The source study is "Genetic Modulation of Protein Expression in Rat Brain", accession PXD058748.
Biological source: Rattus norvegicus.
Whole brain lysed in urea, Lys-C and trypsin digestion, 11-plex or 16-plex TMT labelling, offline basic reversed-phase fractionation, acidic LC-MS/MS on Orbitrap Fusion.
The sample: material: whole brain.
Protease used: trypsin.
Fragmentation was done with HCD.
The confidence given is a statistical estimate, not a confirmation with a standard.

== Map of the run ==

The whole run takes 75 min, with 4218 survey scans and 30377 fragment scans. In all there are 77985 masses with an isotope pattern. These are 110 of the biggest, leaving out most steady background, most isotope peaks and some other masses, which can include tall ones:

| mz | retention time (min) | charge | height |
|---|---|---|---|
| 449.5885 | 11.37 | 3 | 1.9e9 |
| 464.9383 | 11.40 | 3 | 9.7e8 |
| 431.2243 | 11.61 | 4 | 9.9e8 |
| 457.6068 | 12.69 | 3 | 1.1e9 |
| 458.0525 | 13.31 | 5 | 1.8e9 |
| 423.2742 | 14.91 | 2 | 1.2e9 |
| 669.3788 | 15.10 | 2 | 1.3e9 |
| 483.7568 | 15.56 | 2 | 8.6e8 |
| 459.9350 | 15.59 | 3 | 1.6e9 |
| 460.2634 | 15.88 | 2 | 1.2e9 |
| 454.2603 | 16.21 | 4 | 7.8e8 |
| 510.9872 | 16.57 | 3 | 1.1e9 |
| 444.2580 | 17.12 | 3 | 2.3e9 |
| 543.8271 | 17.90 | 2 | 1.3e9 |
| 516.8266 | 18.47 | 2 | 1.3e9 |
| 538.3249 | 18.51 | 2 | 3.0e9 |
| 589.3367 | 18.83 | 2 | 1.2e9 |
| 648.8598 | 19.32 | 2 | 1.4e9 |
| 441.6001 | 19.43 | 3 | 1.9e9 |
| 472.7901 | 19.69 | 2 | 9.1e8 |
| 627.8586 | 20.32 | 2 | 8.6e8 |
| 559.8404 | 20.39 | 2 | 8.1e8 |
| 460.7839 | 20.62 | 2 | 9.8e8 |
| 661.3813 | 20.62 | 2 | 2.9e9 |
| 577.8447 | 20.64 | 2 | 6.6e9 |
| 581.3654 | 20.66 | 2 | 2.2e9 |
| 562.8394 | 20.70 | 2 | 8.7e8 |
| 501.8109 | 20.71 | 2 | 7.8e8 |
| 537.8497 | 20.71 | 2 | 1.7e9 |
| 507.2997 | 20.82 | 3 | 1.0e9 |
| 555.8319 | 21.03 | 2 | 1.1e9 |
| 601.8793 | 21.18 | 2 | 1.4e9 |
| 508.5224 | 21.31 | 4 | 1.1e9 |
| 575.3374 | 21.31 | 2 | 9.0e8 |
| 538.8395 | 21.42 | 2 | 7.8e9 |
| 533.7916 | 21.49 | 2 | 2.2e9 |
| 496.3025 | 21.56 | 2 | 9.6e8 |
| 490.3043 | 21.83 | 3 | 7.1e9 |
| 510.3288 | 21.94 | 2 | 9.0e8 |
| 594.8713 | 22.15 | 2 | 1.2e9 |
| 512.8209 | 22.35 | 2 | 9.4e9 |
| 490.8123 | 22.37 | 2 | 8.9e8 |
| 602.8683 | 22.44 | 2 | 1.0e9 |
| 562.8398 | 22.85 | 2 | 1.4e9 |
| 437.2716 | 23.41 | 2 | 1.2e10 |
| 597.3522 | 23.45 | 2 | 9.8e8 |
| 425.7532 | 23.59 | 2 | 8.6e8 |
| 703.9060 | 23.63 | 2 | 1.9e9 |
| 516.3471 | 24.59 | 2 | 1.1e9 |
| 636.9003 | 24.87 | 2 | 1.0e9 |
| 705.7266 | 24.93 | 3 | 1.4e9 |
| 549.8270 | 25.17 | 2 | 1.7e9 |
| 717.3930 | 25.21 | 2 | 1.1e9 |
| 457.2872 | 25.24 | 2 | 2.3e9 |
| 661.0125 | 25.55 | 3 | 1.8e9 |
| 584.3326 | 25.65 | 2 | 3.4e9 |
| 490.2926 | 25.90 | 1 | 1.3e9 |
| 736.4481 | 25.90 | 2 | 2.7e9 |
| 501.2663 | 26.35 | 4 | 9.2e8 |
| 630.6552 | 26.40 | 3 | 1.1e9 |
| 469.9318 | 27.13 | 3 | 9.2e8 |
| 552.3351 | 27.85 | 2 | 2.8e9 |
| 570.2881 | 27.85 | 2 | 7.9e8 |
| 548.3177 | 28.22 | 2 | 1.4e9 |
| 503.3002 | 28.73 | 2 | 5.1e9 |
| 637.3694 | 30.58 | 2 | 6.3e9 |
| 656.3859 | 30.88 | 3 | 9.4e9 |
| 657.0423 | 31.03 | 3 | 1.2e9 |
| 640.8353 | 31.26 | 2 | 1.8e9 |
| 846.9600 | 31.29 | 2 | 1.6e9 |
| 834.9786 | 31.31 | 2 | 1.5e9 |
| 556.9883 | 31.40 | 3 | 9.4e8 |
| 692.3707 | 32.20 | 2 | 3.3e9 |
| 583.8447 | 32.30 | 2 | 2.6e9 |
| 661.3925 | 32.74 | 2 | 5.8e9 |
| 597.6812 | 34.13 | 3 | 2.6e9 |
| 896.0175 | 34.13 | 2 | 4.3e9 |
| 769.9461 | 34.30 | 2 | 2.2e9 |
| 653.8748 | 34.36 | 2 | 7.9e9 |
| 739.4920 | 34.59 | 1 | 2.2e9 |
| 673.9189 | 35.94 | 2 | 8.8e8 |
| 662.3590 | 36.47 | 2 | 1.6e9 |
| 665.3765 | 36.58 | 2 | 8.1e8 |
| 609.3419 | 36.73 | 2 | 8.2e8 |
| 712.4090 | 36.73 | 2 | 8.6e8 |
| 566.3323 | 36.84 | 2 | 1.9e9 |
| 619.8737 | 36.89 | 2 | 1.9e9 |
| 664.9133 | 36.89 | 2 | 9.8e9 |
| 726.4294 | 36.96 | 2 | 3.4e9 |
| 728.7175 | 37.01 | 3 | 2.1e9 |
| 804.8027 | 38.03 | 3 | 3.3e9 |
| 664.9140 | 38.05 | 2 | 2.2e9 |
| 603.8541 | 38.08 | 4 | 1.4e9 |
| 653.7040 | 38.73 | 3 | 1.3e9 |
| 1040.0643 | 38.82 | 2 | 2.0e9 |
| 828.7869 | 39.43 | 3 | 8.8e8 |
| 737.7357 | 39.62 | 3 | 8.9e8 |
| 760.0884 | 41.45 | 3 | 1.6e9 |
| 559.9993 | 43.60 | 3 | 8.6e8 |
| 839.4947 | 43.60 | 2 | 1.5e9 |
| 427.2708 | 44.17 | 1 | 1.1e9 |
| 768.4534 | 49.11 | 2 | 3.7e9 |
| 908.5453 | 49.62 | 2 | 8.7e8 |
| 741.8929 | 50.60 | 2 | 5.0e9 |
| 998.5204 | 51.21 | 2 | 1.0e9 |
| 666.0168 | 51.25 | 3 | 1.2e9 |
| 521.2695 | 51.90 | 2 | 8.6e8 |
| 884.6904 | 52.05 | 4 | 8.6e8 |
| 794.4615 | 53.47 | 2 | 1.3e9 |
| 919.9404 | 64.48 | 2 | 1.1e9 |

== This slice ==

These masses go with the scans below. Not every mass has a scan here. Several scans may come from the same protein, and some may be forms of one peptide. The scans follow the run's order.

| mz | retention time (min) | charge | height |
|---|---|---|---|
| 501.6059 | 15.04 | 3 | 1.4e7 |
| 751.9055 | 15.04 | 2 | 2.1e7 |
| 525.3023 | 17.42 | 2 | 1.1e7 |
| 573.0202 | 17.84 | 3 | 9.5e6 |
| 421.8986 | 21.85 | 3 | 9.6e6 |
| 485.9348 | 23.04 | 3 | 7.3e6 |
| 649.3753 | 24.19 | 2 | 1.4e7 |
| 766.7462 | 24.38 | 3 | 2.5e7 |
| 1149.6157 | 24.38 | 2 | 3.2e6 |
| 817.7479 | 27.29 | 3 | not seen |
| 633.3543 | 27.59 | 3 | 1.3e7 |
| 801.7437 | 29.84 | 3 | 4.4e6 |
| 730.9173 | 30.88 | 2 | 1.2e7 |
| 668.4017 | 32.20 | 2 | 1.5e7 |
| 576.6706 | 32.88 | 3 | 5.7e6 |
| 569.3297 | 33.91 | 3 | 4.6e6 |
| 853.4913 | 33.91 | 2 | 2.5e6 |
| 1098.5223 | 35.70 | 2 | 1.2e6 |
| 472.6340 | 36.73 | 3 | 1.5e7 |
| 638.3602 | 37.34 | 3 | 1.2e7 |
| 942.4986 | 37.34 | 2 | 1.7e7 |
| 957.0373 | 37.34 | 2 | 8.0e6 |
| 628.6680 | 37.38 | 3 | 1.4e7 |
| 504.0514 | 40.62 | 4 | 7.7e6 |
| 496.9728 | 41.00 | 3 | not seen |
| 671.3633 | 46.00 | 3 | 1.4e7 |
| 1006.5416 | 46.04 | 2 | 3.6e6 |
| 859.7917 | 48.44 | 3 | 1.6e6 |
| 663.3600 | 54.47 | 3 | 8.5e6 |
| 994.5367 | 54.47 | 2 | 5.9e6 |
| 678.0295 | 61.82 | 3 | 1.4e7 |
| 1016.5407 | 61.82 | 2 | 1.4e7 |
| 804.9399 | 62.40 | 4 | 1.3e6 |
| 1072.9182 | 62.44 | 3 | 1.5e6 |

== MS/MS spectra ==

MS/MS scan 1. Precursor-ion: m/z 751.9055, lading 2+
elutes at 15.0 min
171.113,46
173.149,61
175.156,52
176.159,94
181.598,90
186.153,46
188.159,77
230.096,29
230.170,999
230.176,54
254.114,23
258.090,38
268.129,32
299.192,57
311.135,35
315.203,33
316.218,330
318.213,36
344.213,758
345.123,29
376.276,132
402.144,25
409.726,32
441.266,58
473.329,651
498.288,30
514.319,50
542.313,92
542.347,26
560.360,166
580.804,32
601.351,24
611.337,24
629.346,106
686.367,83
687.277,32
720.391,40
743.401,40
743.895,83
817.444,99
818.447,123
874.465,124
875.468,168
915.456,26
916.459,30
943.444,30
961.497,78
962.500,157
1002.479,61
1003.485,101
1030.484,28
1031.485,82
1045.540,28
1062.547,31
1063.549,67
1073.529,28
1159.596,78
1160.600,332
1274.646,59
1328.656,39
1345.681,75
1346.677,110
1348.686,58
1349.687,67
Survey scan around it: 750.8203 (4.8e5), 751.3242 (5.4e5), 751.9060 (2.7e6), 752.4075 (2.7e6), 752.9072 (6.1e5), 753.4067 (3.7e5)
Sequences that fit:
- [+229.1629]-NPTSGPC[+57.0215]SPK[+229.1629] (prob. 99%)
Ion assignments: 230.096 -> int(PC[+57.0215]-28), 230.170 -> whole tag, 258.090 -> int(PC[+57.0215]), 316.218 -> a1, 344.213 -> b1, 345.123 -> int(PC[+57.0215]S), 376.276 -> y1, 402.144 -> int(SGPC[+57.0215]), 441.266 -> b2, 473.329 -> y2, 514.319 -> a3, 542.313 -> b3, 542.347 -> y3-18, 560.360 -> y3, 601.351 -> a4, 611.337 -> b4-18, 629.346 -> b4, 686.367 -> b5, 720.391 -> y4, 817.444 -> y5, 874.465 -> y6, 915.456 -> a7, 916.459 -> a7 iso1, 943.444 -> b7, 961.497 -> y7, 1030.484 -> b8, 1062.547 -> y8, 1159.596 -> y9

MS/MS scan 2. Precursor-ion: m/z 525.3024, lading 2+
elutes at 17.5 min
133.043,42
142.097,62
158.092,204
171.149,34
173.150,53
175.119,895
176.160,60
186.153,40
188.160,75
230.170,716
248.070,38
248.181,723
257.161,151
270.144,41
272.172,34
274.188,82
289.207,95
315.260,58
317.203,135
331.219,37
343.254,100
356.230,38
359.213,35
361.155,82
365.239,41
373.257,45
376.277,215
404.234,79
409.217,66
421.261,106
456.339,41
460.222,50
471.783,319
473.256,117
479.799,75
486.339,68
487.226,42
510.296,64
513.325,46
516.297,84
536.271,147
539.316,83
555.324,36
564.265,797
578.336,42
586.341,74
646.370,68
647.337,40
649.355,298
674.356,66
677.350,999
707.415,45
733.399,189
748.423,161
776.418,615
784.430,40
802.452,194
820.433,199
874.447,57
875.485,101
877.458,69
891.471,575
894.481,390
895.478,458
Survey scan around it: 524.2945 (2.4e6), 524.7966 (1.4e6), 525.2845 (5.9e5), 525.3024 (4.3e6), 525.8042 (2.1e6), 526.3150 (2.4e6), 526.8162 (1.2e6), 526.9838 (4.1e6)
Sequences that fit:
- [+229.1629]-SSC[+57.0215]LVVR (prob. 99%)
Ion assignments: 133.043 -> imm C(cam), 158.092 -> y1-17, 175.119 -> y1, 230.170 -> whole tag, 248.070 -> int(SC[+57.0215]), 257.161 -> y2-17, 274.188 -> y2, 289.207 -> a1, 317.203 -> b1, 356.230 -> y3-17, 361.155 -> int(SC[+57.0215]L), 373.257 -> y3, 404.234 -> b2, 460.222 -> int(SC[+57.0215]LV), 486.339 -> y4, 516.297 -> parent-18^2+, 536.271 -> a3, 564.265 -> b3, 646.370 -> y5, 649.355 -> a4, 677.350 -> b4, 733.399 -> y6, 748.423 -> a5, 776.418 -> b5, 875.485 -> b6

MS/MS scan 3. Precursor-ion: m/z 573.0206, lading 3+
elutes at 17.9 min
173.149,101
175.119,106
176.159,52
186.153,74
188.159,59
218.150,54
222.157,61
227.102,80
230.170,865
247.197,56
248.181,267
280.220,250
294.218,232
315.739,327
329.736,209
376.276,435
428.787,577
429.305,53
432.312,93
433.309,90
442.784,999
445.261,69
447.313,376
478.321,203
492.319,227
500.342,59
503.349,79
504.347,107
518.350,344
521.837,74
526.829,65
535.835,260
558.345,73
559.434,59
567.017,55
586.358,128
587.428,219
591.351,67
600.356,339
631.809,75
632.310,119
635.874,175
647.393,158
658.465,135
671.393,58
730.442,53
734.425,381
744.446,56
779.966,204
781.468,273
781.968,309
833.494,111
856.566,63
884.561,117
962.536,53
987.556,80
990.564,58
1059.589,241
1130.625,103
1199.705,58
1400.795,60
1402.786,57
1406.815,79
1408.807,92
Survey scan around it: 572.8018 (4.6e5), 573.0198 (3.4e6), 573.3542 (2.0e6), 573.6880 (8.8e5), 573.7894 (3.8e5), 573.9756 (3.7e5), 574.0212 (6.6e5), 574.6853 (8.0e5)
Sequences that fit:
- [+229.1629]-K[+229.1629]APEVSEAAK[+229.1629] (prob. 99%)
Ion assignments: 227.102 -> int(PE), 230.170 -> whole tag, 294.218 -> b1^2+, 329.736 -> b2^2+, 376.276 -> y1, 429.305 -> y2-18, 442.784 -> b4^2+, 447.313 -> y2, 492.319 -> b5^2+, 500.342 -> y3-18, 518.350 -> y3, 526.829 -> b6-18^2+, 535.835 -> b6^2+, 559.434 -> a1, 567.017 -> parent-18^3+, 587.428 -> b1, 591.351 -> b7-18^2+, 600.356 -> b7^2+, 635.874 -> b8^2+, 647.393 -> y4, 658.465 -> b2, 671.393 -> b9^2+, 734.425 -> y5, 833.494 -> y6, 856.566 -> a4, 884.561 -> b4, 962.536 -> y7, 1059.589 -> y8, 1130.625 -> y9, 1199.705 -> b7

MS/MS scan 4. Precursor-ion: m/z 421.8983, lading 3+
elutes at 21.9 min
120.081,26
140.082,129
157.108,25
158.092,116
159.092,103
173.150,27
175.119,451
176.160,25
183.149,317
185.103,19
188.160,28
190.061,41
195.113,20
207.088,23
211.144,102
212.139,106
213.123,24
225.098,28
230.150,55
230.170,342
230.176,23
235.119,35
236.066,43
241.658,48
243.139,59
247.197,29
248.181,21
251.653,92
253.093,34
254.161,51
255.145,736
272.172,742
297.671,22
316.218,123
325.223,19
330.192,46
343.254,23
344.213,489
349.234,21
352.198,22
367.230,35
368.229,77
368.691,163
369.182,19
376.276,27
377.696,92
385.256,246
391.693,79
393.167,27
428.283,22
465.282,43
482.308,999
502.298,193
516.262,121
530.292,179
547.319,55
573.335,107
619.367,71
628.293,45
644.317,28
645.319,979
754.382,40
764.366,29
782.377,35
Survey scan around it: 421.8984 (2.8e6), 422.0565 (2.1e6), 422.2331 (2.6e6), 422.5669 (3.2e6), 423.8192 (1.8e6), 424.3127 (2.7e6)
Sequences that fit:
- [+229.1629]-NWDHPLPR (prob. 99%)
Ion assignments: 157.108 -> y1-18, 158.092 -> y1-17, 159.092 -> imm W, 175.119 -> y1, 183.149 -> int(PL-28), 211.144 -> int(PL), 225.098 -> int(DH-28), 230.170 -> whole tag, 235.119 -> int(HP), 241.658 -> y4^2+, 253.093 -> int(DH), 254.161 -> y2-18, 255.145 -> y2-17, 272.172 -> y2, 316.218 -> a1, 344.213 -> b1, 368.229 -> y3-17, 385.256 -> y3, 391.693 -> b4^2+, 465.282 -> y4-17, 482.308 -> y4, 502.298 -> a2, 530.292 -> b2, 619.367 -> y5, 628.293 -> b3-17, 645.319 -> b3, 754.382 -> a4, 764.366 -> b4-18, 782.377 -> b4

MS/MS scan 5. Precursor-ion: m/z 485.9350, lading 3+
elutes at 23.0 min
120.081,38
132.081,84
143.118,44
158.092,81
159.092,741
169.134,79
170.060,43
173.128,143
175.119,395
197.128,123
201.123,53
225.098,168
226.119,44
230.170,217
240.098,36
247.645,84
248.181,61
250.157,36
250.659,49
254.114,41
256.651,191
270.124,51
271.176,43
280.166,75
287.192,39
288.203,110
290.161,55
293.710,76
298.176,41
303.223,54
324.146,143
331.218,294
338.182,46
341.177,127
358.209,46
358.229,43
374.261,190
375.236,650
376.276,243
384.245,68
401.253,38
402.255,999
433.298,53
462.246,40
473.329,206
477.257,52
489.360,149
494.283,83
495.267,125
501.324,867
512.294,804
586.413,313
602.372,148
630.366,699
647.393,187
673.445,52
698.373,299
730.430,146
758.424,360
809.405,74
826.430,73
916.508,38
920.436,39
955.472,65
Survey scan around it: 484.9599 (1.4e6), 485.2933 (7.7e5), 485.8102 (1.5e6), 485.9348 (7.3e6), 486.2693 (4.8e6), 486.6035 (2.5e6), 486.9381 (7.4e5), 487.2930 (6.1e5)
Sequences that fit:
- [+229.1629]-TAVEQWHSLR (prob. 99%)
Ion assignments: 158.092 -> y1-17, 159.092 -> imm W, 173.128 -> int(SL-28), 175.119 -> y1, 201.123 -> int(SL), 225.098 -> int(HS), 230.170 -> whole tag, 247.645 -> y4-18^2+, 256.651 -> y4^2+, 271.176 -> y2-17, 288.203 -> y2, 303.223 -> a1, 324.146 -> int(WH), 331.218 -> b1, 338.182 -> int(HSL), 341.177 -> y5-17^2+, 358.209 -> y3-17, 374.261 -> a2, 375.236 -> y3, 384.245 -> b2-18, 402.255 -> b2, 473.329 -> a3, 494.283 -> y4-18, 495.267 -> y4-17, 501.324 -> b3, 512.294 -> y4, 602.372 -> a4, 630.366 -> b4, 698.373 -> y5, 730.430 -> a5, 758.424 -> b5, 809.405 -> y6-17, 826.430 -> y6, 955.472 -> y7

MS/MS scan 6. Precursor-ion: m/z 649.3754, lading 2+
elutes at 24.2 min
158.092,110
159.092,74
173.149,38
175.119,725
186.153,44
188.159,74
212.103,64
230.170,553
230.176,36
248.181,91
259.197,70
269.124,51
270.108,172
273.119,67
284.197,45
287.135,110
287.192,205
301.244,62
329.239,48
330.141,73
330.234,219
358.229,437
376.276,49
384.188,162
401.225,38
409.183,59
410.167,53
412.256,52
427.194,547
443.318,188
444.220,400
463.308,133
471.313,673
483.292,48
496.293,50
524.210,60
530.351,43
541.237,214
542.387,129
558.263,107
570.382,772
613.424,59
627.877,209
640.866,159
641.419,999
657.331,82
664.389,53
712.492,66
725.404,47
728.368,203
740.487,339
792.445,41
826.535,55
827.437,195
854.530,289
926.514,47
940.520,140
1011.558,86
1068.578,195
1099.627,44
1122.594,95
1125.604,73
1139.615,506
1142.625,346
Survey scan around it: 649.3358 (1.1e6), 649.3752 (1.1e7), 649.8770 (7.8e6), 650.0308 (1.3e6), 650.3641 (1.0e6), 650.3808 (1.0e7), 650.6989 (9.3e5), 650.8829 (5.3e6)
Sequences that fit:
- [+229.1629]-GALVAVNPGDR (prob. 99%)
Ion assignments: 158.092 -> y1-17, 175.119 -> y1, 212.103 -> int(NP), 230.170 -> whole tag, 259.197 -> a1, 269.124 -> int(NPG), 270.108 -> int(PGD), 273.119 -> y2-17, 284.197 -> int(ALV), 287.192 -> b1, 330.141 -> y3-17, 330.234 -> a2, 358.229 -> b2, 427.194 -> y4-17, 443.318 -> a3, 444.220 -> y4, 471.313 -> b3, 541.237 -> y5-17, 542.387 -> a4, 558.263 -> y5, 570.382 -> b4, 613.424 -> a5, 640.866 -> parent-17^2+, 641.419 -> b5, 657.331 -> y6, 712.492 -> a6, 728.368 -> y7, 740.487 -> b6, 826.535 -> a7, 827.437 -> y8, 854.530 -> b7, 940.520 -> y9, 1011.558 -> y10

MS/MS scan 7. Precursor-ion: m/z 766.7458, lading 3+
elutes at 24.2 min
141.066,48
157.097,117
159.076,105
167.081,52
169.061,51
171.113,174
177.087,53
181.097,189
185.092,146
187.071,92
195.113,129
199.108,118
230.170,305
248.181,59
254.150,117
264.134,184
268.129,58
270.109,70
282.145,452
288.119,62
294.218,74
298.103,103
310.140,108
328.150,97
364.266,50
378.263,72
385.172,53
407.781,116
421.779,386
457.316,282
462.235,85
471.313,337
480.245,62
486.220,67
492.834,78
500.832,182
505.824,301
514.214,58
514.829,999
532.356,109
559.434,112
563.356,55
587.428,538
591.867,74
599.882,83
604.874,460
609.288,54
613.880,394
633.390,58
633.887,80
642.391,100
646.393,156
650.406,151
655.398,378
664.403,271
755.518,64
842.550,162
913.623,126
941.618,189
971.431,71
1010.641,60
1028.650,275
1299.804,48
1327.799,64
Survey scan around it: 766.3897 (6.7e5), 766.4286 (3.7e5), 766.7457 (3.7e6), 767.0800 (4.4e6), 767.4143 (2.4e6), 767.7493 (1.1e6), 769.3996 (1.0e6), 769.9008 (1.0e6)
Sequences that fit:
- [+229.1629]-K[+229.1629]PASVSPTTPPSPTEGEAS (prob. 99%)
Ion assignments: 157.097 -> int(SP-28), 159.076 -> y2-18, 167.081 -> int(SP-18), 169.061 -> int(EG-18), 171.113 -> int(PT-28), 177.087 -> y2, 181.097 -> int(PT-18), 185.092 -> int(SP), 187.071 -> int(EG), 195.113 -> int(PP), 199.108 -> int(PT), 230.170 -> whole tag, 264.134 -> int(PPS-18), 282.145 -> int(PPS), 288.119 -> y3-18, 294.218 -> b1^2+, 310.140 -> int(PTE-18), 328.150 -> int(PTE), 378.263 -> b3^2+, 385.172 -> int(PTEG), 421.779 -> b4^2+, 471.313 -> b5^2+, 480.245 -> int(PPSPT), 505.824 -> b6-18^2+, 514.214 -> int(PTEGE), 514.829 -> b6^2+, 559.434 -> a1, 563.356 -> b7^2+, 587.428 -> b1, 604.874 -> b8-18^2+, 609.288 -> int(PPSPTE), 613.880 -> b8^2+, 655.398 -> b9-18^2+, 664.403 -> b9^2+, 755.518 -> b3, 842.550 -> b4, 913.623 -> a5, 941.618 -> b5, 971.431 -> y10, 1010.641 -> b6-18, 1028.650 -> b6, 1299.804 -> a9, 1327.799 -> b9

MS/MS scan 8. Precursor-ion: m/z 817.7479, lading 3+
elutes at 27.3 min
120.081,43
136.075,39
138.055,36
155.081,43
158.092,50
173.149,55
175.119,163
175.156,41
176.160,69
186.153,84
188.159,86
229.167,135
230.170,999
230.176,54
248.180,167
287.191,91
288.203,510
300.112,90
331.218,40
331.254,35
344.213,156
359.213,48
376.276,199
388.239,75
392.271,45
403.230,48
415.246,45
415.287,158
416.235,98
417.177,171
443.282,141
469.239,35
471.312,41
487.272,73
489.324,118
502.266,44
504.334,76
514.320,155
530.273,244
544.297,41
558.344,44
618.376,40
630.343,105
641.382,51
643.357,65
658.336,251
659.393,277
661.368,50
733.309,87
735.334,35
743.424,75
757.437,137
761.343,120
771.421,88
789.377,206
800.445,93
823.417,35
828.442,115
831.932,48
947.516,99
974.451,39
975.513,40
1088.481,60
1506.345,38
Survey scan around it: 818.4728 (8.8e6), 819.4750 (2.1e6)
Sequences that fit:
- [+229.1629]-GGVAC[+57.0215]DC[+57.0215]RPGFDLAQNQK[+229.1629] (prob. 99%)
Ion assignments: 120.081 -> imm F, 230.170 -> whole tag, 287.191 -> b1, 344.213 -> b2, 376.276 -> y1, 415.287 -> a3, 417.177 -> int(PGFD), 443.282 -> b3, 504.334 -> y2, 514.320 -> b4, 618.376 -> y3, 761.343 -> b12^2+, 789.377 -> b6, 800.445 -> y5-17, 823.417 -> y12-17^2+, 831.932 -> y12^2+, 974.451 -> b16^2+, 1088.481 -> b8-17

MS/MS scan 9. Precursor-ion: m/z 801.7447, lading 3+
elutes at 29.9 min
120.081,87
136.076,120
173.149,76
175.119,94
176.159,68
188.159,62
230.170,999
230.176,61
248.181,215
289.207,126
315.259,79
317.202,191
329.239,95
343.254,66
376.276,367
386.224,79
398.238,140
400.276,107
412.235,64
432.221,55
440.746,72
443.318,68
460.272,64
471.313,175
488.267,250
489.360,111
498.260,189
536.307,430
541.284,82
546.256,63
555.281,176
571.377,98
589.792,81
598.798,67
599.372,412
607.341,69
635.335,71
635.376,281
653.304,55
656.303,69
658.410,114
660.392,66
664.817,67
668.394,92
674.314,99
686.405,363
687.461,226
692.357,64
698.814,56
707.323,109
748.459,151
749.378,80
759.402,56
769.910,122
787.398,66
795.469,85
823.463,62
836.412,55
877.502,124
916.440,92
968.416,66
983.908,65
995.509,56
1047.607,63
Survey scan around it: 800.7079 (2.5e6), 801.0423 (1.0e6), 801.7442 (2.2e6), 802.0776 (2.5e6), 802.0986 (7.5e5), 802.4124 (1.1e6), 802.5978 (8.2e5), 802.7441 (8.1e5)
Sequences that fit:
- [+229.1629]-IGAQSHGDNSC[+57.0215]GIEIVC[+57.0215]K[+229.1629] (prob. 99%)
Ion assignments: 230.170 -> whole tag, 315.259 -> a1, 343.254 -> b1, 376.276 -> y1, 400.276 -> b2, 412.235 -> b6^2+, 440.746 -> b7^2+, 443.318 -> a3, 471.313 -> b3, 498.260 -> b8^2+, 536.307 -> y2, 555.281 -> b9^2+, 571.377 -> a4, 589.792 -> b10-18^2+, 598.798 -> b10^2+, 599.372 -> b4, 635.376 -> y3, 658.410 -> a5, 668.394 -> b5-18, 686.405 -> b5, 698.814 -> b12-17^2+, 707.323 -> b12^2+, 748.459 -> y4, 795.469 -> a6, 823.463 -> b6, 877.502 -> y5, 995.509 -> b8, 1047.607 -> y7

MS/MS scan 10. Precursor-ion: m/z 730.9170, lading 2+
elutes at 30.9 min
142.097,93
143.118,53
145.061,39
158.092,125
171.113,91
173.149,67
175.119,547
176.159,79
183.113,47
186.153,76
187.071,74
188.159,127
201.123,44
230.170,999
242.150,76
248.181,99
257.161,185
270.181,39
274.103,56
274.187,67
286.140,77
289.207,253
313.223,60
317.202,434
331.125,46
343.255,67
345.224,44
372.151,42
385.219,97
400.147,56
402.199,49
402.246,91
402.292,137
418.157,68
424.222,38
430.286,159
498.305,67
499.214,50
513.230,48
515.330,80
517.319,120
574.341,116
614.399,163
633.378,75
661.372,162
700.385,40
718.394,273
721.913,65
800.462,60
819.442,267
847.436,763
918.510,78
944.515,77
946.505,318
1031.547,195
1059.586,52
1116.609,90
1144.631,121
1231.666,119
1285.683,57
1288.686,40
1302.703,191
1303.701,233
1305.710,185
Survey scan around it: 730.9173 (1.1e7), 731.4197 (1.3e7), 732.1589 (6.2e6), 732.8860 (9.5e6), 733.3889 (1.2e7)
Sequences that fit:
- [+229.1629]-SLSGSGEVLGAVR (prob. 99%)
Ion assignments: 143.118 -> int(LG-28), 145.061 -> int(SG), 158.092 -> y1-17, 171.113 -> int(LG), 175.119 -> y1, 183.113 -> int(LS-18), 187.071 -> int(GE), 201.123 -> int(LS), 230.170 -> whole tag, 242.150 -> int(LGA), 257.161 -> y2-17, 270.181 -> int(VLG), 274.103 -> int(SGE), 274.187 -> y2, 286.140 -> int(GEV), 289.207 -> a1, 317.202 -> b1, 331.125 -> int(GSGE), 345.224 -> y3, 385.219 -> y4-17, 402.246 -> y4, 402.292 -> a2, 430.286 -> b2, 498.305 -> y5-17, 515.330 -> y5, 517.319 -> b3, 574.341 -> b4, 614.399 -> y6, 633.378 -> a5, 661.372 -> b5, 700.385 -> b6-18, 718.394 -> b6, 721.913 -> parent-18^2+, 800.462 -> y8, 819.442 -> a7, 847.436 -> b7, 918.510 -> a8, 944.515 -> y10, 946.505 -> b8, 1031.547 -> y11, 1059.586 -> b9, 1116.609 -> b10, 1144.631 -> y12

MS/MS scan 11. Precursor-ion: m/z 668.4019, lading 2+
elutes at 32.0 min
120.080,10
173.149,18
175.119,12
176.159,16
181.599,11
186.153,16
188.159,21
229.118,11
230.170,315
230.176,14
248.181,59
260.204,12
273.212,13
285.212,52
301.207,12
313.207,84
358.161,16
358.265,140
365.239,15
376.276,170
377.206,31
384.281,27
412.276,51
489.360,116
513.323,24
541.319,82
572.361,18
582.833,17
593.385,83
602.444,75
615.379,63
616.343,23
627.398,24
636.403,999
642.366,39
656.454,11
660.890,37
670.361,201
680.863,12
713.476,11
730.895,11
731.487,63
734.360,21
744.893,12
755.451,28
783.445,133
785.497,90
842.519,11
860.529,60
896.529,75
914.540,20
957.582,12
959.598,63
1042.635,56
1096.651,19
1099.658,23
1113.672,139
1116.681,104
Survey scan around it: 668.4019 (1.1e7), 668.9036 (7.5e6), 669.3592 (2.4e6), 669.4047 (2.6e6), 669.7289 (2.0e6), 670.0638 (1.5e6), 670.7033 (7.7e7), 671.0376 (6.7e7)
Sequences that fit:
- [+229.1629]-M[+15.9949]VEEILK[+229.1629] (prob. 99%)
Ion assignments: 230.170 -> whole tag, 358.265 -> y1-18, 376.276 -> y1, 377.206 -> b1, 412.276 -> b2-64, 489.360 -> y2, 541.319 -> b3-64, 602.444 -> y3, 636.403 -> parent-64^2+, 670.361 -> b4-64, 713.476 -> y4-18, 731.487 -> y4, 734.360 -> b4, 783.445 -> b5-64, 842.519 -> y5-18, 860.529 -> y5, 896.529 -> b6-64, 959.598 -> y6

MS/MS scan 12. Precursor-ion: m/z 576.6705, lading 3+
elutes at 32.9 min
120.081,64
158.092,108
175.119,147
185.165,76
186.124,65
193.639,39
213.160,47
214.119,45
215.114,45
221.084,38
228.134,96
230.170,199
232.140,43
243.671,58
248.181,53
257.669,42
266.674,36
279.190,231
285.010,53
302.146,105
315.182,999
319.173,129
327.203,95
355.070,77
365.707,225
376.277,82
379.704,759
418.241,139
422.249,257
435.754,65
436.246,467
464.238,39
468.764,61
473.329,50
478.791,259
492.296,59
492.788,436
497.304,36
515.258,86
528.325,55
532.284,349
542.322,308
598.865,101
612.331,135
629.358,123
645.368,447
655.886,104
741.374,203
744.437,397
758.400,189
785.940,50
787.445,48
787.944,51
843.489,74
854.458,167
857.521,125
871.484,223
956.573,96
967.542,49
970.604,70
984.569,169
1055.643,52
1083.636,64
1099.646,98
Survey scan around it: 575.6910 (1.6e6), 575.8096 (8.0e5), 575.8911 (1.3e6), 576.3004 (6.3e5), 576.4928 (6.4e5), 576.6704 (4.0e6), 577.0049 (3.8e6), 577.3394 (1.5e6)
Sequences that fit:
- [+229.1629]-RQDELIVLNVSGR (prob. 99%)
Ion assignments: 158.092 -> y1-17, 175.119 -> y1, 185.165 -> int(IV-28), 186.124 -> int(NV-28), 193.639 -> b1^2+, 213.160 -> int(IV), 214.119 -> int(NV), 215.114 -> y2-17, 228.134 -> int(LN), 230.170 -> whole tag, 232.140 -> y2, 257.669 -> b2^2+, 302.146 -> y3-17, 315.182 -> b3^2+, 319.173 -> y3, 327.203 -> int(VLN), 379.704 -> b4^2+, 418.241 -> y4, 436.246 -> b5^2+, 492.788 -> b6^2+, 497.304 -> b2-17, 515.258 -> y5-17, 532.284 -> y5, 542.322 -> b7^2+, 598.865 -> b8^2+, 612.331 -> b3-17, 629.358 -> b3, 645.368 -> y6, 655.886 -> b9^2+, 741.374 -> b4-17, 744.437 -> y7, 758.400 -> b4, 843.489 -> a5, 854.458 -> b5-17, 857.521 -> y8, 871.484 -> b5, 956.573 -> a6, 967.542 -> b6-17, 970.604 -> y9, 984.569 -> b6, 1055.643 -> a7, 1083.636 -> b7, 1099.646 -> y10

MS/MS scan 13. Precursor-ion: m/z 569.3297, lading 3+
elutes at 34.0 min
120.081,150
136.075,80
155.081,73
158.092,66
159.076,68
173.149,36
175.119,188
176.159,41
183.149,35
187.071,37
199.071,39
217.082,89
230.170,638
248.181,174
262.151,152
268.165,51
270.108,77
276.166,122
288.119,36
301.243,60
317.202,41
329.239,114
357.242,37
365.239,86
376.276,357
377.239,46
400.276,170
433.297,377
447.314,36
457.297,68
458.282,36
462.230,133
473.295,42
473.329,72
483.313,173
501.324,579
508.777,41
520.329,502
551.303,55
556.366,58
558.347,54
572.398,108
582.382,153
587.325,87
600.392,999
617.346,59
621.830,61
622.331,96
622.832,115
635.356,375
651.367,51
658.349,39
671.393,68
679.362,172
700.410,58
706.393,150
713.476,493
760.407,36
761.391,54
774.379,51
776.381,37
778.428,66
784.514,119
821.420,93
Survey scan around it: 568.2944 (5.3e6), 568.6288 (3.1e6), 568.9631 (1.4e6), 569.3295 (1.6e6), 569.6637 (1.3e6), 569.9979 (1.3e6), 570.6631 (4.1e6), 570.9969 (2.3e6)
Sequences that fit:
- [+229.1629]-VATVLATDADSGK[+229.1629] (prob. 99%)
Ion assignments: 159.076 -> int(DA-28), 187.071 -> int(DA), 199.071 -> int(TD-18), 217.082 -> int(TD), 230.170 -> whole tag, 270.108 -> int(ATD-18), 288.119 -> int(ATD), 301.243 -> a1, 329.239 -> b1, 376.276 -> y1, 400.276 -> b2, 433.297 -> y2, 473.329 -> a3, 483.313 -> b3-18, 501.324 -> b3, 520.329 -> y3, 572.398 -> a4, 582.382 -> b4-18, 600.392 -> b4, 617.346 -> y4-18, 635.356 -> y4, 706.393 -> y5, 713.476 -> b5, 784.514 -> b6, 821.420 -> y6

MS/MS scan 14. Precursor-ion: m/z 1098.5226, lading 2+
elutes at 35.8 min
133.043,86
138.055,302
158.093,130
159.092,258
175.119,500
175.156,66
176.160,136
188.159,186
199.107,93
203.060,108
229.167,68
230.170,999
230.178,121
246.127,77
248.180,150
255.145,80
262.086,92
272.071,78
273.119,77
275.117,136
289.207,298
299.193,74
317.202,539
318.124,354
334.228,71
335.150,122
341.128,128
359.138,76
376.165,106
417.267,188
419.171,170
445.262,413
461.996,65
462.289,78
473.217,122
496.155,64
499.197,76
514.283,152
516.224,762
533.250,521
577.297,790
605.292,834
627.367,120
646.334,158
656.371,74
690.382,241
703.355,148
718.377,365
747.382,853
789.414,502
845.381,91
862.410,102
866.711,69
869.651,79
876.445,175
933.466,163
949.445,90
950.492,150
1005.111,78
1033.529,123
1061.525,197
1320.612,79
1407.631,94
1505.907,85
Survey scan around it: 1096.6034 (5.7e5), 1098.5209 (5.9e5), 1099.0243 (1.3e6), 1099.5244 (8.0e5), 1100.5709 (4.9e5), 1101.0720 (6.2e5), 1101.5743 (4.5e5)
Sequences that fit:
- [+229.1629]-SQC[+57.0215]LASGQWSDTLPTC[+57.0215]R (prob. 99%)
Ion assignments: 133.043 -> imm C(cam), 158.093 -> y1-17, 159.092 -> imm W, 175.119 -> y1, 199.107 -> int(PT), 230.170 -> whole tag, 262.086 -> int(TC[+57.0215]), 273.119 -> int(SGQ), 289.207 -> a1, 317.202 -> b1, 318.124 -> y2-17, 335.150 -> y2, 341.128 -> int(PTC[+57.0215]-18), 359.138 -> int(PTC[+57.0215]), 417.267 -> a2, 419.171 -> y3-17, 445.262 -> b2, 473.217 -> int(QC[+57.0215]LA), 516.224 -> y4-17, 533.250 -> y4, 577.297 -> a3, 605.292 -> b3, 646.334 -> y5, 690.382 -> a4, 718.377 -> b4, 747.382 -> y6, 789.414 -> b5, 845.381 -> y7-17, 862.410 -> y7, 876.445 -> b6, 933.466 -> b7, 949.445 -> y8, 1033.529 -> a8, 1061.525 -> b8, 1320.612 -> y11, 1407.631 -> y12

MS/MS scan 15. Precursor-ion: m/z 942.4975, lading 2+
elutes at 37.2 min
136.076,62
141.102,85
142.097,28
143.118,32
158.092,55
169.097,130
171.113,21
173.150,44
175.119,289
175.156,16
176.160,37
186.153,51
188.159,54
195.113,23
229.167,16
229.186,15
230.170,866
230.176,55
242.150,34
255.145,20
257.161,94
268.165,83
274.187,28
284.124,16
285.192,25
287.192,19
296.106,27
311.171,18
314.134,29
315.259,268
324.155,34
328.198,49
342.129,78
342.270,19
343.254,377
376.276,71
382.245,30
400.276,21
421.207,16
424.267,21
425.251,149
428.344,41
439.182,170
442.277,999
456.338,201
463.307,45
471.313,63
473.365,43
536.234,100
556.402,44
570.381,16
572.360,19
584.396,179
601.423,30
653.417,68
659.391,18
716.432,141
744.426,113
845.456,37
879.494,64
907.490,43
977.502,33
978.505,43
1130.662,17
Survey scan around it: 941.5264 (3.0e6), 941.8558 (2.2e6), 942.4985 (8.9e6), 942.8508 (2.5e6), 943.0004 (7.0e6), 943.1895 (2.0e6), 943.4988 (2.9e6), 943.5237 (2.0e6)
Sequences that fit:
- [+229.1629]-LLQC[+57.0215]YPPPEDPAVR (prob. 99%)
Ion assignments: 136.076 -> imm Y, 141.102 -> int(PA-28), 143.118 -> int(AV-28), 158.092 -> y1-17, 169.097 -> int(PA), 171.113 -> int(AV), 175.119 -> y1, 195.113 -> int(PP), 230.170 -> whole tag, 242.150 -> int(LQ), 257.161 -> y2-17, 268.165 -> int(PAV), 274.187 -> y2, 284.124 -> int(DPA), 315.259 -> a1, 324.155 -> int(PPE), 328.198 -> y3-17, 342.129 -> int(PED), 343.254 -> b1, 421.207 -> int(PPPE), 424.267 -> y4-18, 425.251 -> y4-17, 428.344 -> a2, 439.182 -> int(PPED), 442.277 -> y4, 456.338 -> b2, 536.234 -> int(PPPED), 556.402 -> a3, 584.396 -> b3, 716.432 -> a4, 744.426 -> b4, 879.494 -> a5, 907.490 -> b5, 977.502 -> y9

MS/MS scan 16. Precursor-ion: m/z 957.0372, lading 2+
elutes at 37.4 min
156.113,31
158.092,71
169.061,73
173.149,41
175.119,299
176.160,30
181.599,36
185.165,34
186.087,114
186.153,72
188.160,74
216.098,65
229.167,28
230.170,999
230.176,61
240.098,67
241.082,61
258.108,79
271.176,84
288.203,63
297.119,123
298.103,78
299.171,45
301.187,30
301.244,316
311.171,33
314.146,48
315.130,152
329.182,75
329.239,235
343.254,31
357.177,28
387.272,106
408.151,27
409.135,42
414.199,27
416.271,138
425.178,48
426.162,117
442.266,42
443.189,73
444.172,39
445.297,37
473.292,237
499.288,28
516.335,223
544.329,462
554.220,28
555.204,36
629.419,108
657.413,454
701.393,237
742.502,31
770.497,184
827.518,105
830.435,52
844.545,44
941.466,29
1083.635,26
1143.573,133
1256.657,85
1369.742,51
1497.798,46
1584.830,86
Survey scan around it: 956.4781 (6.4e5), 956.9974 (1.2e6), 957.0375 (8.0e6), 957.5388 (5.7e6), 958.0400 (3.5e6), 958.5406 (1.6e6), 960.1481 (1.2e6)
Sequences that fit:
- [+229.1629]-VSGALLGQQEGQEVLR (prob. 99%)
Ion assignments: 158.092 -> y1-17, 175.119 -> y1, 186.087 -> int(GQ), 216.098 -> int(SGA), 230.170 -> whole tag, 240.098 -> int(QE-18), 258.108 -> int(QE), 271.176 -> y2-17, 288.203 -> y2, 297.119 -> int(QEG-18), 299.171 -> int(LGQ), 301.244 -> a1, 314.146 -> int(GQQ), 315.130 -> int(QEG), 329.182 -> int(SGAL), 329.239 -> b1, 357.177 -> int(QEV), 387.272 -> y3, 414.199 -> int(GQEV), 416.271 -> b2, 443.189 -> int(GQQE), 444.172 -> int(EGQE), 445.297 -> a3, 473.292 -> b3, 499.288 -> y4-17, 516.335 -> a4, 544.329 -> b4, 629.419 -> a5, 657.413 -> b5, 701.393 -> y6, 742.502 -> a6, 770.497 -> b6, 827.518 -> b7, 830.435 -> y7, 941.466 -> y8-17, 1083.635 -> b9, 1143.573 -> y10, 1256.657 -> y11, 1369.742 -> y12, 1497.798 -> y14, 1584.830 -> y15

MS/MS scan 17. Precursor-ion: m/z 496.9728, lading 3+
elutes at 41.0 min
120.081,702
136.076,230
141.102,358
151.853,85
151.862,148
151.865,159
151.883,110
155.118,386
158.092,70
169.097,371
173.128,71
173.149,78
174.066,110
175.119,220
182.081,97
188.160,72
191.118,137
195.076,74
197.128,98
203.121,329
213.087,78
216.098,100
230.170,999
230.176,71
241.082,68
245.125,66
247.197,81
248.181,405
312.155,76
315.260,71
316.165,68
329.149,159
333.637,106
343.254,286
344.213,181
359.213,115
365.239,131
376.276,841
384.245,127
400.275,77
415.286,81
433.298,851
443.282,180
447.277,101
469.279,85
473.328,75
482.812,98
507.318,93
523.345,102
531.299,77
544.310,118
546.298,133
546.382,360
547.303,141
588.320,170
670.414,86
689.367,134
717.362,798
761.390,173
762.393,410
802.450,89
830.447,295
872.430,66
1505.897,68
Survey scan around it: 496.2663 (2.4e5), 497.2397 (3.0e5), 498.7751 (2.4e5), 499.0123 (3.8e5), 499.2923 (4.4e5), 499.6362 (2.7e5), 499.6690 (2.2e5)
Sequences that fit:
- [+229.1629]-ETAGELLLGK[+229.1629] (prob. 99%)
Ion assignments: 230.170 -> whole tag, 359.213 -> b1, 376.276 -> y1, 415.286 -> y2-18, 433.298 -> y2, 531.299 -> b3, 546.382 -> y3, 588.320 -> b4, 689.367 -> a5, 717.362 -> b5, 802.450 -> a6, 830.447 -> b6

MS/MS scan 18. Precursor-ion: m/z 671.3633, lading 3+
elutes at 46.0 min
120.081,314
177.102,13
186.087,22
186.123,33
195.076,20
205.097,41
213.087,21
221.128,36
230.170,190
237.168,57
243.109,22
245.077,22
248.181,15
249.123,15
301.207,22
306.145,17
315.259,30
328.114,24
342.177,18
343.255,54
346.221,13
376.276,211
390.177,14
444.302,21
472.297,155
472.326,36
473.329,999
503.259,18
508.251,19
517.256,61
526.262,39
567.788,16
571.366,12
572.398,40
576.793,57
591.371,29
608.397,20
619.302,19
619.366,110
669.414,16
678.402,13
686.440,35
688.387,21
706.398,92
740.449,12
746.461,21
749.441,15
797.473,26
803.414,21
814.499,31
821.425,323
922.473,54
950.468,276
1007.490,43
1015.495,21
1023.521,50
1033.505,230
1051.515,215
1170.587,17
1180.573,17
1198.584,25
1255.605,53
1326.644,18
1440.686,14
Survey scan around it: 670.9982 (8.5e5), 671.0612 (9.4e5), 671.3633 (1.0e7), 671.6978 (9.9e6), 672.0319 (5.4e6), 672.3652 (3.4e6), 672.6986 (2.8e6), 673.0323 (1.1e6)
Sequences that fit:
- [+229.1629]-LEFSDETFGANVPK[+229.1629] (prob. 99%)
Ion assignments: 120.081 -> imm F, 177.102 -> int(FG-28), 186.087 -> int(AN), 205.097 -> int(FG), 221.128 -> int(TF-28), 230.170 -> whole tag, 237.168 -> y2^2+, 243.109 -> int(GAN), 245.077 -> int(DE), 249.123 -> int(TF), 306.145 -> int(TFG), 315.259 -> a1, 342.177 -> int(GANV), 343.255 -> b1, 376.276 -> y1, 390.177 -> int(FGAN), 444.302 -> a2, 472.297 -> b2, 473.329 -> y2, 572.398 -> y3, 591.371 -> a3, 619.366 -> b3, 669.414 -> y4-17, 678.402 -> a4, 686.440 -> y4, 688.387 -> b4-18, 706.398 -> b4, 740.449 -> y5-17, 797.473 -> y6-17, 803.414 -> b5-18, 814.499 -> y6, 821.425 -> b5, 922.473 -> a6, 950.468 -> b6, 1023.521 -> a7, 1033.505 -> b7-18, 1051.515 -> b7, 1170.587 -> a8, 1180.573 -> b8-18, 1198.584 -> b8, 1255.605 -> b9, 1326.644 -> b10, 1440.686 -> b11

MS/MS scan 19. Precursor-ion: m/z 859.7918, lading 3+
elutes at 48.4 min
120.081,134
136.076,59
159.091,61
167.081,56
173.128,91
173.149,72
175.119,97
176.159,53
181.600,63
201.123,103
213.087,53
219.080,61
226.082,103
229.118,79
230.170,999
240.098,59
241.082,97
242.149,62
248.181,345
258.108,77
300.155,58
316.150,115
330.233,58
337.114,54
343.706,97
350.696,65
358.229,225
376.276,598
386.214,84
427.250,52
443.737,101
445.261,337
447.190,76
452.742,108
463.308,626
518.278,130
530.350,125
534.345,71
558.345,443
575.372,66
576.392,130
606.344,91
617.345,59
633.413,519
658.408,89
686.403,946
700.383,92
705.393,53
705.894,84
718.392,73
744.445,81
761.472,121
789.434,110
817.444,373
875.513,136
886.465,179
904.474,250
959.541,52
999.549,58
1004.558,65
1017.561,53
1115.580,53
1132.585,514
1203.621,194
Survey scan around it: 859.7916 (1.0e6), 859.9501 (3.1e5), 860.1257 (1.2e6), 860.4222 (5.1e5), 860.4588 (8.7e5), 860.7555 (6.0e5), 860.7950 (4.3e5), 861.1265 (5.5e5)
Sequences that fit:
- [+229.1629]-QSLQMSLDALQEENQGLSK[+229.1629] (prob. 99%)
Ion assignments: 173.128 -> int(SL-28), 201.123 -> int(SL), 219.080 -> int(MS), 229.118 -> int(LD), 230.170 -> whole tag, 240.098 -> int(QE-18), 242.149 -> int(LQ), 258.108 -> int(QE), 300.155 -> int(LDA), 316.150 -> int(SLD), 330.233 -> a1, 358.229 -> b1, 376.276 -> y1, 427.250 -> b2-18, 445.261 -> b2, 447.190 -> int(MSLD), 463.308 -> y2, 530.350 -> a3, 558.345 -> b3, 576.392 -> y3, 633.413 -> y4, 658.408 -> a4, 686.403 -> b4, 744.445 -> y5-17, 761.472 -> y5, 817.444 -> b5, 875.513 -> y6, 886.465 -> b6-18, 904.474 -> b6, 999.549 -> b7-18, 1004.558 -> y7, 1017.561 -> b7, 1132.585 -> b8, 1203.621 -> b9

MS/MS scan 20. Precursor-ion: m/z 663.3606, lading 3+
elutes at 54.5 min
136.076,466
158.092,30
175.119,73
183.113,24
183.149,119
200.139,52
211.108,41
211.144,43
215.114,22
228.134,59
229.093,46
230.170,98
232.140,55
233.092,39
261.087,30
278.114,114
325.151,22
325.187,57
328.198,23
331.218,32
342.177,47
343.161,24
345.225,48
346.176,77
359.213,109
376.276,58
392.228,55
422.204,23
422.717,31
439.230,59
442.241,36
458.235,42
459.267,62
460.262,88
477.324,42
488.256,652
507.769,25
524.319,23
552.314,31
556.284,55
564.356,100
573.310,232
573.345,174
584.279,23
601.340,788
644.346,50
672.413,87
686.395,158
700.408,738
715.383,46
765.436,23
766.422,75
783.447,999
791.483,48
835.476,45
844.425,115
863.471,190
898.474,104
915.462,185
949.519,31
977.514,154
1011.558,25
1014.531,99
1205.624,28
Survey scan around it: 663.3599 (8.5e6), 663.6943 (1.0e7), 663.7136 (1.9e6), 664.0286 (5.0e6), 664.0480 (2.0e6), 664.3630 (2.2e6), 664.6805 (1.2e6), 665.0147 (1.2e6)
Sequences that fit:
- [+229.1629]-EEIVYNLDPLNNLGR (prob. 99%)
Ion assignments: 136.076 -> imm Y, 158.092 -> y1-17, 175.119 -> y1, 183.149 -> int(PL-28), 200.139 -> int(NL-28), 211.144 -> int(PL), 215.114 -> y2-17, 228.134 -> int(NL), 229.093 -> int(NN), 230.170 -> whole tag, 232.140 -> y2, 278.114 -> int(YN), 325.187 -> int(PLN), 328.198 -> y3-17, 331.218 -> a1, 342.177 -> int(LNN), 343.161 -> int(NLD), 345.225 -> y3, 359.213 -> b1, 392.228 -> y7^2+, 439.230 -> int(PLNN), 442.241 -> y4-17, 459.267 -> y4, 460.262 -> a2, 488.256 -> b2, 552.314 -> int(PLNNL), 556.284 -> y5-17, 573.310 -> y5, 573.345 -> a3, 601.340 -> b3, 672.413 -> a4, 686.395 -> y6, 700.408 -> b4, 766.422 -> y7-17, 783.447 -> y7, 835.476 -> a5, 863.471 -> b5, 898.474 -> y8, 949.519 -> a6, 977.514 -> b6, 1011.558 -> y9, 1205.624 -> b8
Probable co-eluting peptide: [+229.1629]-LGEDAEAVLAGAVSTK[+229.1629] (3+), giving 376.276 -> y1, 477.324 -> y2, 564.356 -> y3, 644.346 -> b4, 715.383 -> b5, 791.483 -> y6, 844.425 -> b6, 915.462 -> b7, 1014.531 -> b8

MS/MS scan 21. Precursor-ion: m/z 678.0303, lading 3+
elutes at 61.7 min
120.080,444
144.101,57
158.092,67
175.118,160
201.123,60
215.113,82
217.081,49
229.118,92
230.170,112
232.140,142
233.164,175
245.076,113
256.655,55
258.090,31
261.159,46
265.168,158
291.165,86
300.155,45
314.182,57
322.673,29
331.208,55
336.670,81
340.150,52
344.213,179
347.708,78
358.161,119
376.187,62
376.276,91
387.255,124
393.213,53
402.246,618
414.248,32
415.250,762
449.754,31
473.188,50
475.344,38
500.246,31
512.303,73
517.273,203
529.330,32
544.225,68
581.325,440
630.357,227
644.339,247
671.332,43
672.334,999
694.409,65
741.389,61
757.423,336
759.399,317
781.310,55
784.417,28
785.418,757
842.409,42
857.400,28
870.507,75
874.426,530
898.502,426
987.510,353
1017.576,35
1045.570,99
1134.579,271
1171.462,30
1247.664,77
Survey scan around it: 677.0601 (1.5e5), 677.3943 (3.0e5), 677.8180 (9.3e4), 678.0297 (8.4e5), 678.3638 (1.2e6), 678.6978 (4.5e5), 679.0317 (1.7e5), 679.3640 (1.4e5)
Sequences that fit:
- [+229.1629]-NAPC[+57.0215]ILFIDEIDAVGR (prob. 99%)
Ion assignments: 120.080 -> imm F, 158.092 -> y1-17, 175.118 -> y1, 201.123 -> int(ID-28), 215.113 -> y2-17, 217.081 -> int(DE-28), 229.118 -> int(ID), 230.170 -> whole tag, 232.140 -> y2, 233.164 -> int(LF-28), 245.076 -> int(DE), 258.090 -> int(PC[+57.0215]), 261.159 -> int(LF), 300.155 -> int(IDA), 314.182 -> y3-17, 331.208 -> y3, 340.150 -> int(IDE-18), 344.213 -> b1, 358.161 -> int(IDE), 376.187 -> int(FID), 387.255 -> a2, 402.246 -> y4, 415.250 -> b2, 473.188 -> int(DEID), 500.246 -> y5-17, 512.303 -> b3, 517.273 -> y5, 630.357 -> y6, 644.339 -> a4, 672.334 -> b4, 741.389 -> y7-18, 757.423 -> a5, 759.399 -> y7, 785.418 -> b5, 857.400 -> y8-17, 870.507 -> a6, 874.426 -> y8, 898.502 -> b6, 987.510 -> y9, 1017.576 -> a7, 1045.570 -> b7, 1134.579 -> y10, 1247.664 -> y11

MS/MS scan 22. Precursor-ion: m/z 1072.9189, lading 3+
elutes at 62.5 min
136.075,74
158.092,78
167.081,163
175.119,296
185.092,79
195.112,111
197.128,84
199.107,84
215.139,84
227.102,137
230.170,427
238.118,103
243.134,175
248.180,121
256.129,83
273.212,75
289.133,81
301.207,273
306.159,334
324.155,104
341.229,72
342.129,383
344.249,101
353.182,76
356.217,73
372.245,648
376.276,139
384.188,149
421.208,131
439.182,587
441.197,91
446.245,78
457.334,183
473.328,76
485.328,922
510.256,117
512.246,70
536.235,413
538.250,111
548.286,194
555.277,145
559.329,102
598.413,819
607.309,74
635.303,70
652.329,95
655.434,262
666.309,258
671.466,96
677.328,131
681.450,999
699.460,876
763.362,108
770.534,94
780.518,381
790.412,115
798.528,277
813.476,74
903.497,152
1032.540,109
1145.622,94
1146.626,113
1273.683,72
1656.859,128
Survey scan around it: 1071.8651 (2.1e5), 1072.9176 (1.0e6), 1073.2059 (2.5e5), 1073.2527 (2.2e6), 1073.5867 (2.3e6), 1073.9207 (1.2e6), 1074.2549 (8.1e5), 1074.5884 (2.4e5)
Sequences that fit:
- [+229.1629]-AAILTVPPPEDVQPSAQQLELLELEMR (prob. 99%)
Ion assignments: 158.092 -> y1-17, 167.081 -> int(PS-18), 175.119 -> y1, 185.092 -> int(PS), 195.112 -> int(PP), 197.128 -> int(VP), 199.107 -> int(PE-28), 215.139 -> int(LT), 227.102 -> int(PE), 230.170 -> whole tag, 238.118 -> int(PSA-18), 243.134 -> int(LE), 256.129 -> int(PSA), 273.212 -> a1, 289.133 -> y2-17, 301.207 -> b1, 306.159 -> y2, 324.155 -> int(PPE), 342.129 -> int(PED), 344.249 -> a2, 356.217 -> int(LEL), 372.245 -> b2, 384.188 -> int(QPSA), 421.208 -> int(PPPE), 439.182 -> int(PPED), 441.197 -> int(PEDV), 457.334 -> a3, 485.328 -> b3, 512.246 -> int(PSAQQ), 536.235 -> int(PPPED), 538.250 -> int(PPEDV), 548.286 -> y4, 598.413 -> b4, 635.303 -> int(PPPEDV), 666.309 -> int(PPEDVQ), 671.466 -> a5, 677.328 -> y5, 681.450 -> b5-18, 699.460 -> b5, 770.534 -> a6, 780.518 -> b6-18, 790.412 -> y6, 798.528 -> b6, 903.497 -> y7, 1032.540 -> y8, 1145.622 -> y9, 1146.626 -> y9 iso1, 1273.683 -> y10, 1656.859 -> y14

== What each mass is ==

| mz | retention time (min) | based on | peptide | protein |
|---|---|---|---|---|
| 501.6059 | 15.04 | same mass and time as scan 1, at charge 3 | [+229.1629]-NPTSGPC[+57.0215]SPK[+229.1629] | C4 |
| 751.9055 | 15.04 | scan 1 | [+229.1629]-NPTSGPC[+57.0215]SPK[+229.1629] | C4 |
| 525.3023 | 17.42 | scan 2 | [+229.1629]-SSC[+57.0215]LVVR | Bltp3a |
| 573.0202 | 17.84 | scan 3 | [+229.1629]-K[+229.1629]APEVSEAAK[+229.1629] | Maged2 |
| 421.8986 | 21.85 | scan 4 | [+229.1629]-NWDHPLPR | Csmd2 |
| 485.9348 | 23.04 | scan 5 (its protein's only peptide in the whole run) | [+229.1629]-TAVEQWHSLR | Syt17 (rests on one peptide) |
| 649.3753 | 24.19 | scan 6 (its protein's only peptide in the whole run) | [+229.1629]-GALVAVNPGDR | Tpmt (rests on one peptide) |
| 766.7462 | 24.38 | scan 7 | [+229.1629]-K[+229.1629]PASVSPTTPPSPTEGEAS | Dync1li1 |
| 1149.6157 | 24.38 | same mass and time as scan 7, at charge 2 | [+229.1629]-K[+229.1629]PASVSPTTPPSPTEGEAS | Dync1li1 |
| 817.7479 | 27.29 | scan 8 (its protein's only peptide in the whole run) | [+229.1629]-GGVAC[+57.0215]DC[+57.0215]RPGFDLAQNQK[+229.1629] | Scube1 (rests on one peptide) |
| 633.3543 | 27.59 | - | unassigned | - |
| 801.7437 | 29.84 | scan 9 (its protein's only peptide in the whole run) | [+229.1629]-IGAQSHGDNSC[+57.0215]GIEIVC[+57.0215]K[+229.1629] | Mtmr1 (rests on one peptide) |
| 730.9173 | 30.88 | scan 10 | [+229.1629]-SLSGSGEVLGAVR | Bltp3a |
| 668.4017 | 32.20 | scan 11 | [+229.1629]-M[+15.9949]VEEILK[+229.1629] | Fgg |
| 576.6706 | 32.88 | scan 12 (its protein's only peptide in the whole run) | [+229.1629]-RQDELIVLNVSGR | Kcnd3 (rests on one peptide) |
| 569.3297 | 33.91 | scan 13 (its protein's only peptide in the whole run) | [+229.1629]-VATVLATDADSGK[+229.1629] | Pcdh7 (rests on one peptide) |
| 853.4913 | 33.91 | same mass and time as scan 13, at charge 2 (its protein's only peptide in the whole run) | [+229.1629]-VATVLATDADSGK[+229.1629] | Pcdh7 (rests on one peptide) |
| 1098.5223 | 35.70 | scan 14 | [+229.1629]-SQC[+57.0215]LASGQWSDTLPTC[+57.0215]R | Csmd2 |
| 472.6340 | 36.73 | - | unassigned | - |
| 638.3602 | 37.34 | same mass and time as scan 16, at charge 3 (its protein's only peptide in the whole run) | [+229.1629]-VSGALLGQQEGQEVLR | Skic3 (rests on one peptide) |
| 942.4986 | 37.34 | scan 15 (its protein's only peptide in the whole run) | [+229.1629]-LLQC[+57.0215]YPPPEDPAVR | Ap2a2 (rests on one peptide) |
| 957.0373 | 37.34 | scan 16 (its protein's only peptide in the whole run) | [+229.1629]-VSGALLGQQEGQEVLR | Skic3 (rests on one peptide) |
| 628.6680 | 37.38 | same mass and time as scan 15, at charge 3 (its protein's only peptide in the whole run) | [+229.1629]-LLQC[+57.0215]YPPPEDPAVR | Ap2a2 (rests on one peptide) |
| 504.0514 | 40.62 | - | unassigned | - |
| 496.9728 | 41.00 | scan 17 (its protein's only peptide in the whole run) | [+229.1629]-ETAGELLLGK[+229.1629] | Lyst (rests on one peptide) |
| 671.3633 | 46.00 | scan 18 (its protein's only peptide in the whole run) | [+229.1629]-LEFSDETFGANVPK[+229.1629] | Gfm1 (rests on one peptide) |
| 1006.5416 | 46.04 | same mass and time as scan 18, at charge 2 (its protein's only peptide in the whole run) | [+229.1629]-LEFSDETFGANVPK[+229.1629] | Gfm1 (rests on one peptide) |
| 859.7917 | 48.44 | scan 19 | [+229.1629]-QSLQMSLDALQEENQGLSK[+229.1629] | Golgb1 |
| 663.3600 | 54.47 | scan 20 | [+229.1629]-EEIVYNLDPLNNLGR | C4 |
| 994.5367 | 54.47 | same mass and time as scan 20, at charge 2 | [+229.1629]-EEIVYNLDPLNNLGR | C4 |
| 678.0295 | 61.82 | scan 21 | [+229.1629]-NAPC[+57.0215]ILFIDEIDAVGR | Afg3l2 |
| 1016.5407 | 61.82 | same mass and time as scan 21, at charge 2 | [+229.1629]-NAPC[+57.0215]ILFIDEIDAVGR | Afg3l2 |
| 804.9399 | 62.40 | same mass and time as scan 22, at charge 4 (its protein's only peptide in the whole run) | [+229.1629]-AAILTVPPPEDVQPSAQQLELLELEMR | Caap1 (rests on one peptide) |
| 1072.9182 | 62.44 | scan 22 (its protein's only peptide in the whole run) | [+229.1629]-AAILTVPPPEDVQPSAQQLELLELEMR | Caap1 (rests on one peptide) |

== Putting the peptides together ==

- Scans 1 and 20: 2 peptides of Complement C4 (C4, P08649). These scans cover residues 60-69 and 937-951 of its 1737 residues.
- Scans 2 and 10: 2 peptides of Bridge-like lipid transfer protein family member 3A (Bltp3a, A0A8I5ZTR4). These scans cover residues 461-467 and 781-793 of its 1447 residues.
- Scans 4 and 14: 2 peptides of CUB and Sushi multiple domains 2 (Csmd2, A0ABK0LJ80). These scans cover residues 2201-2208 and 2843-2859 of its 3640 residues.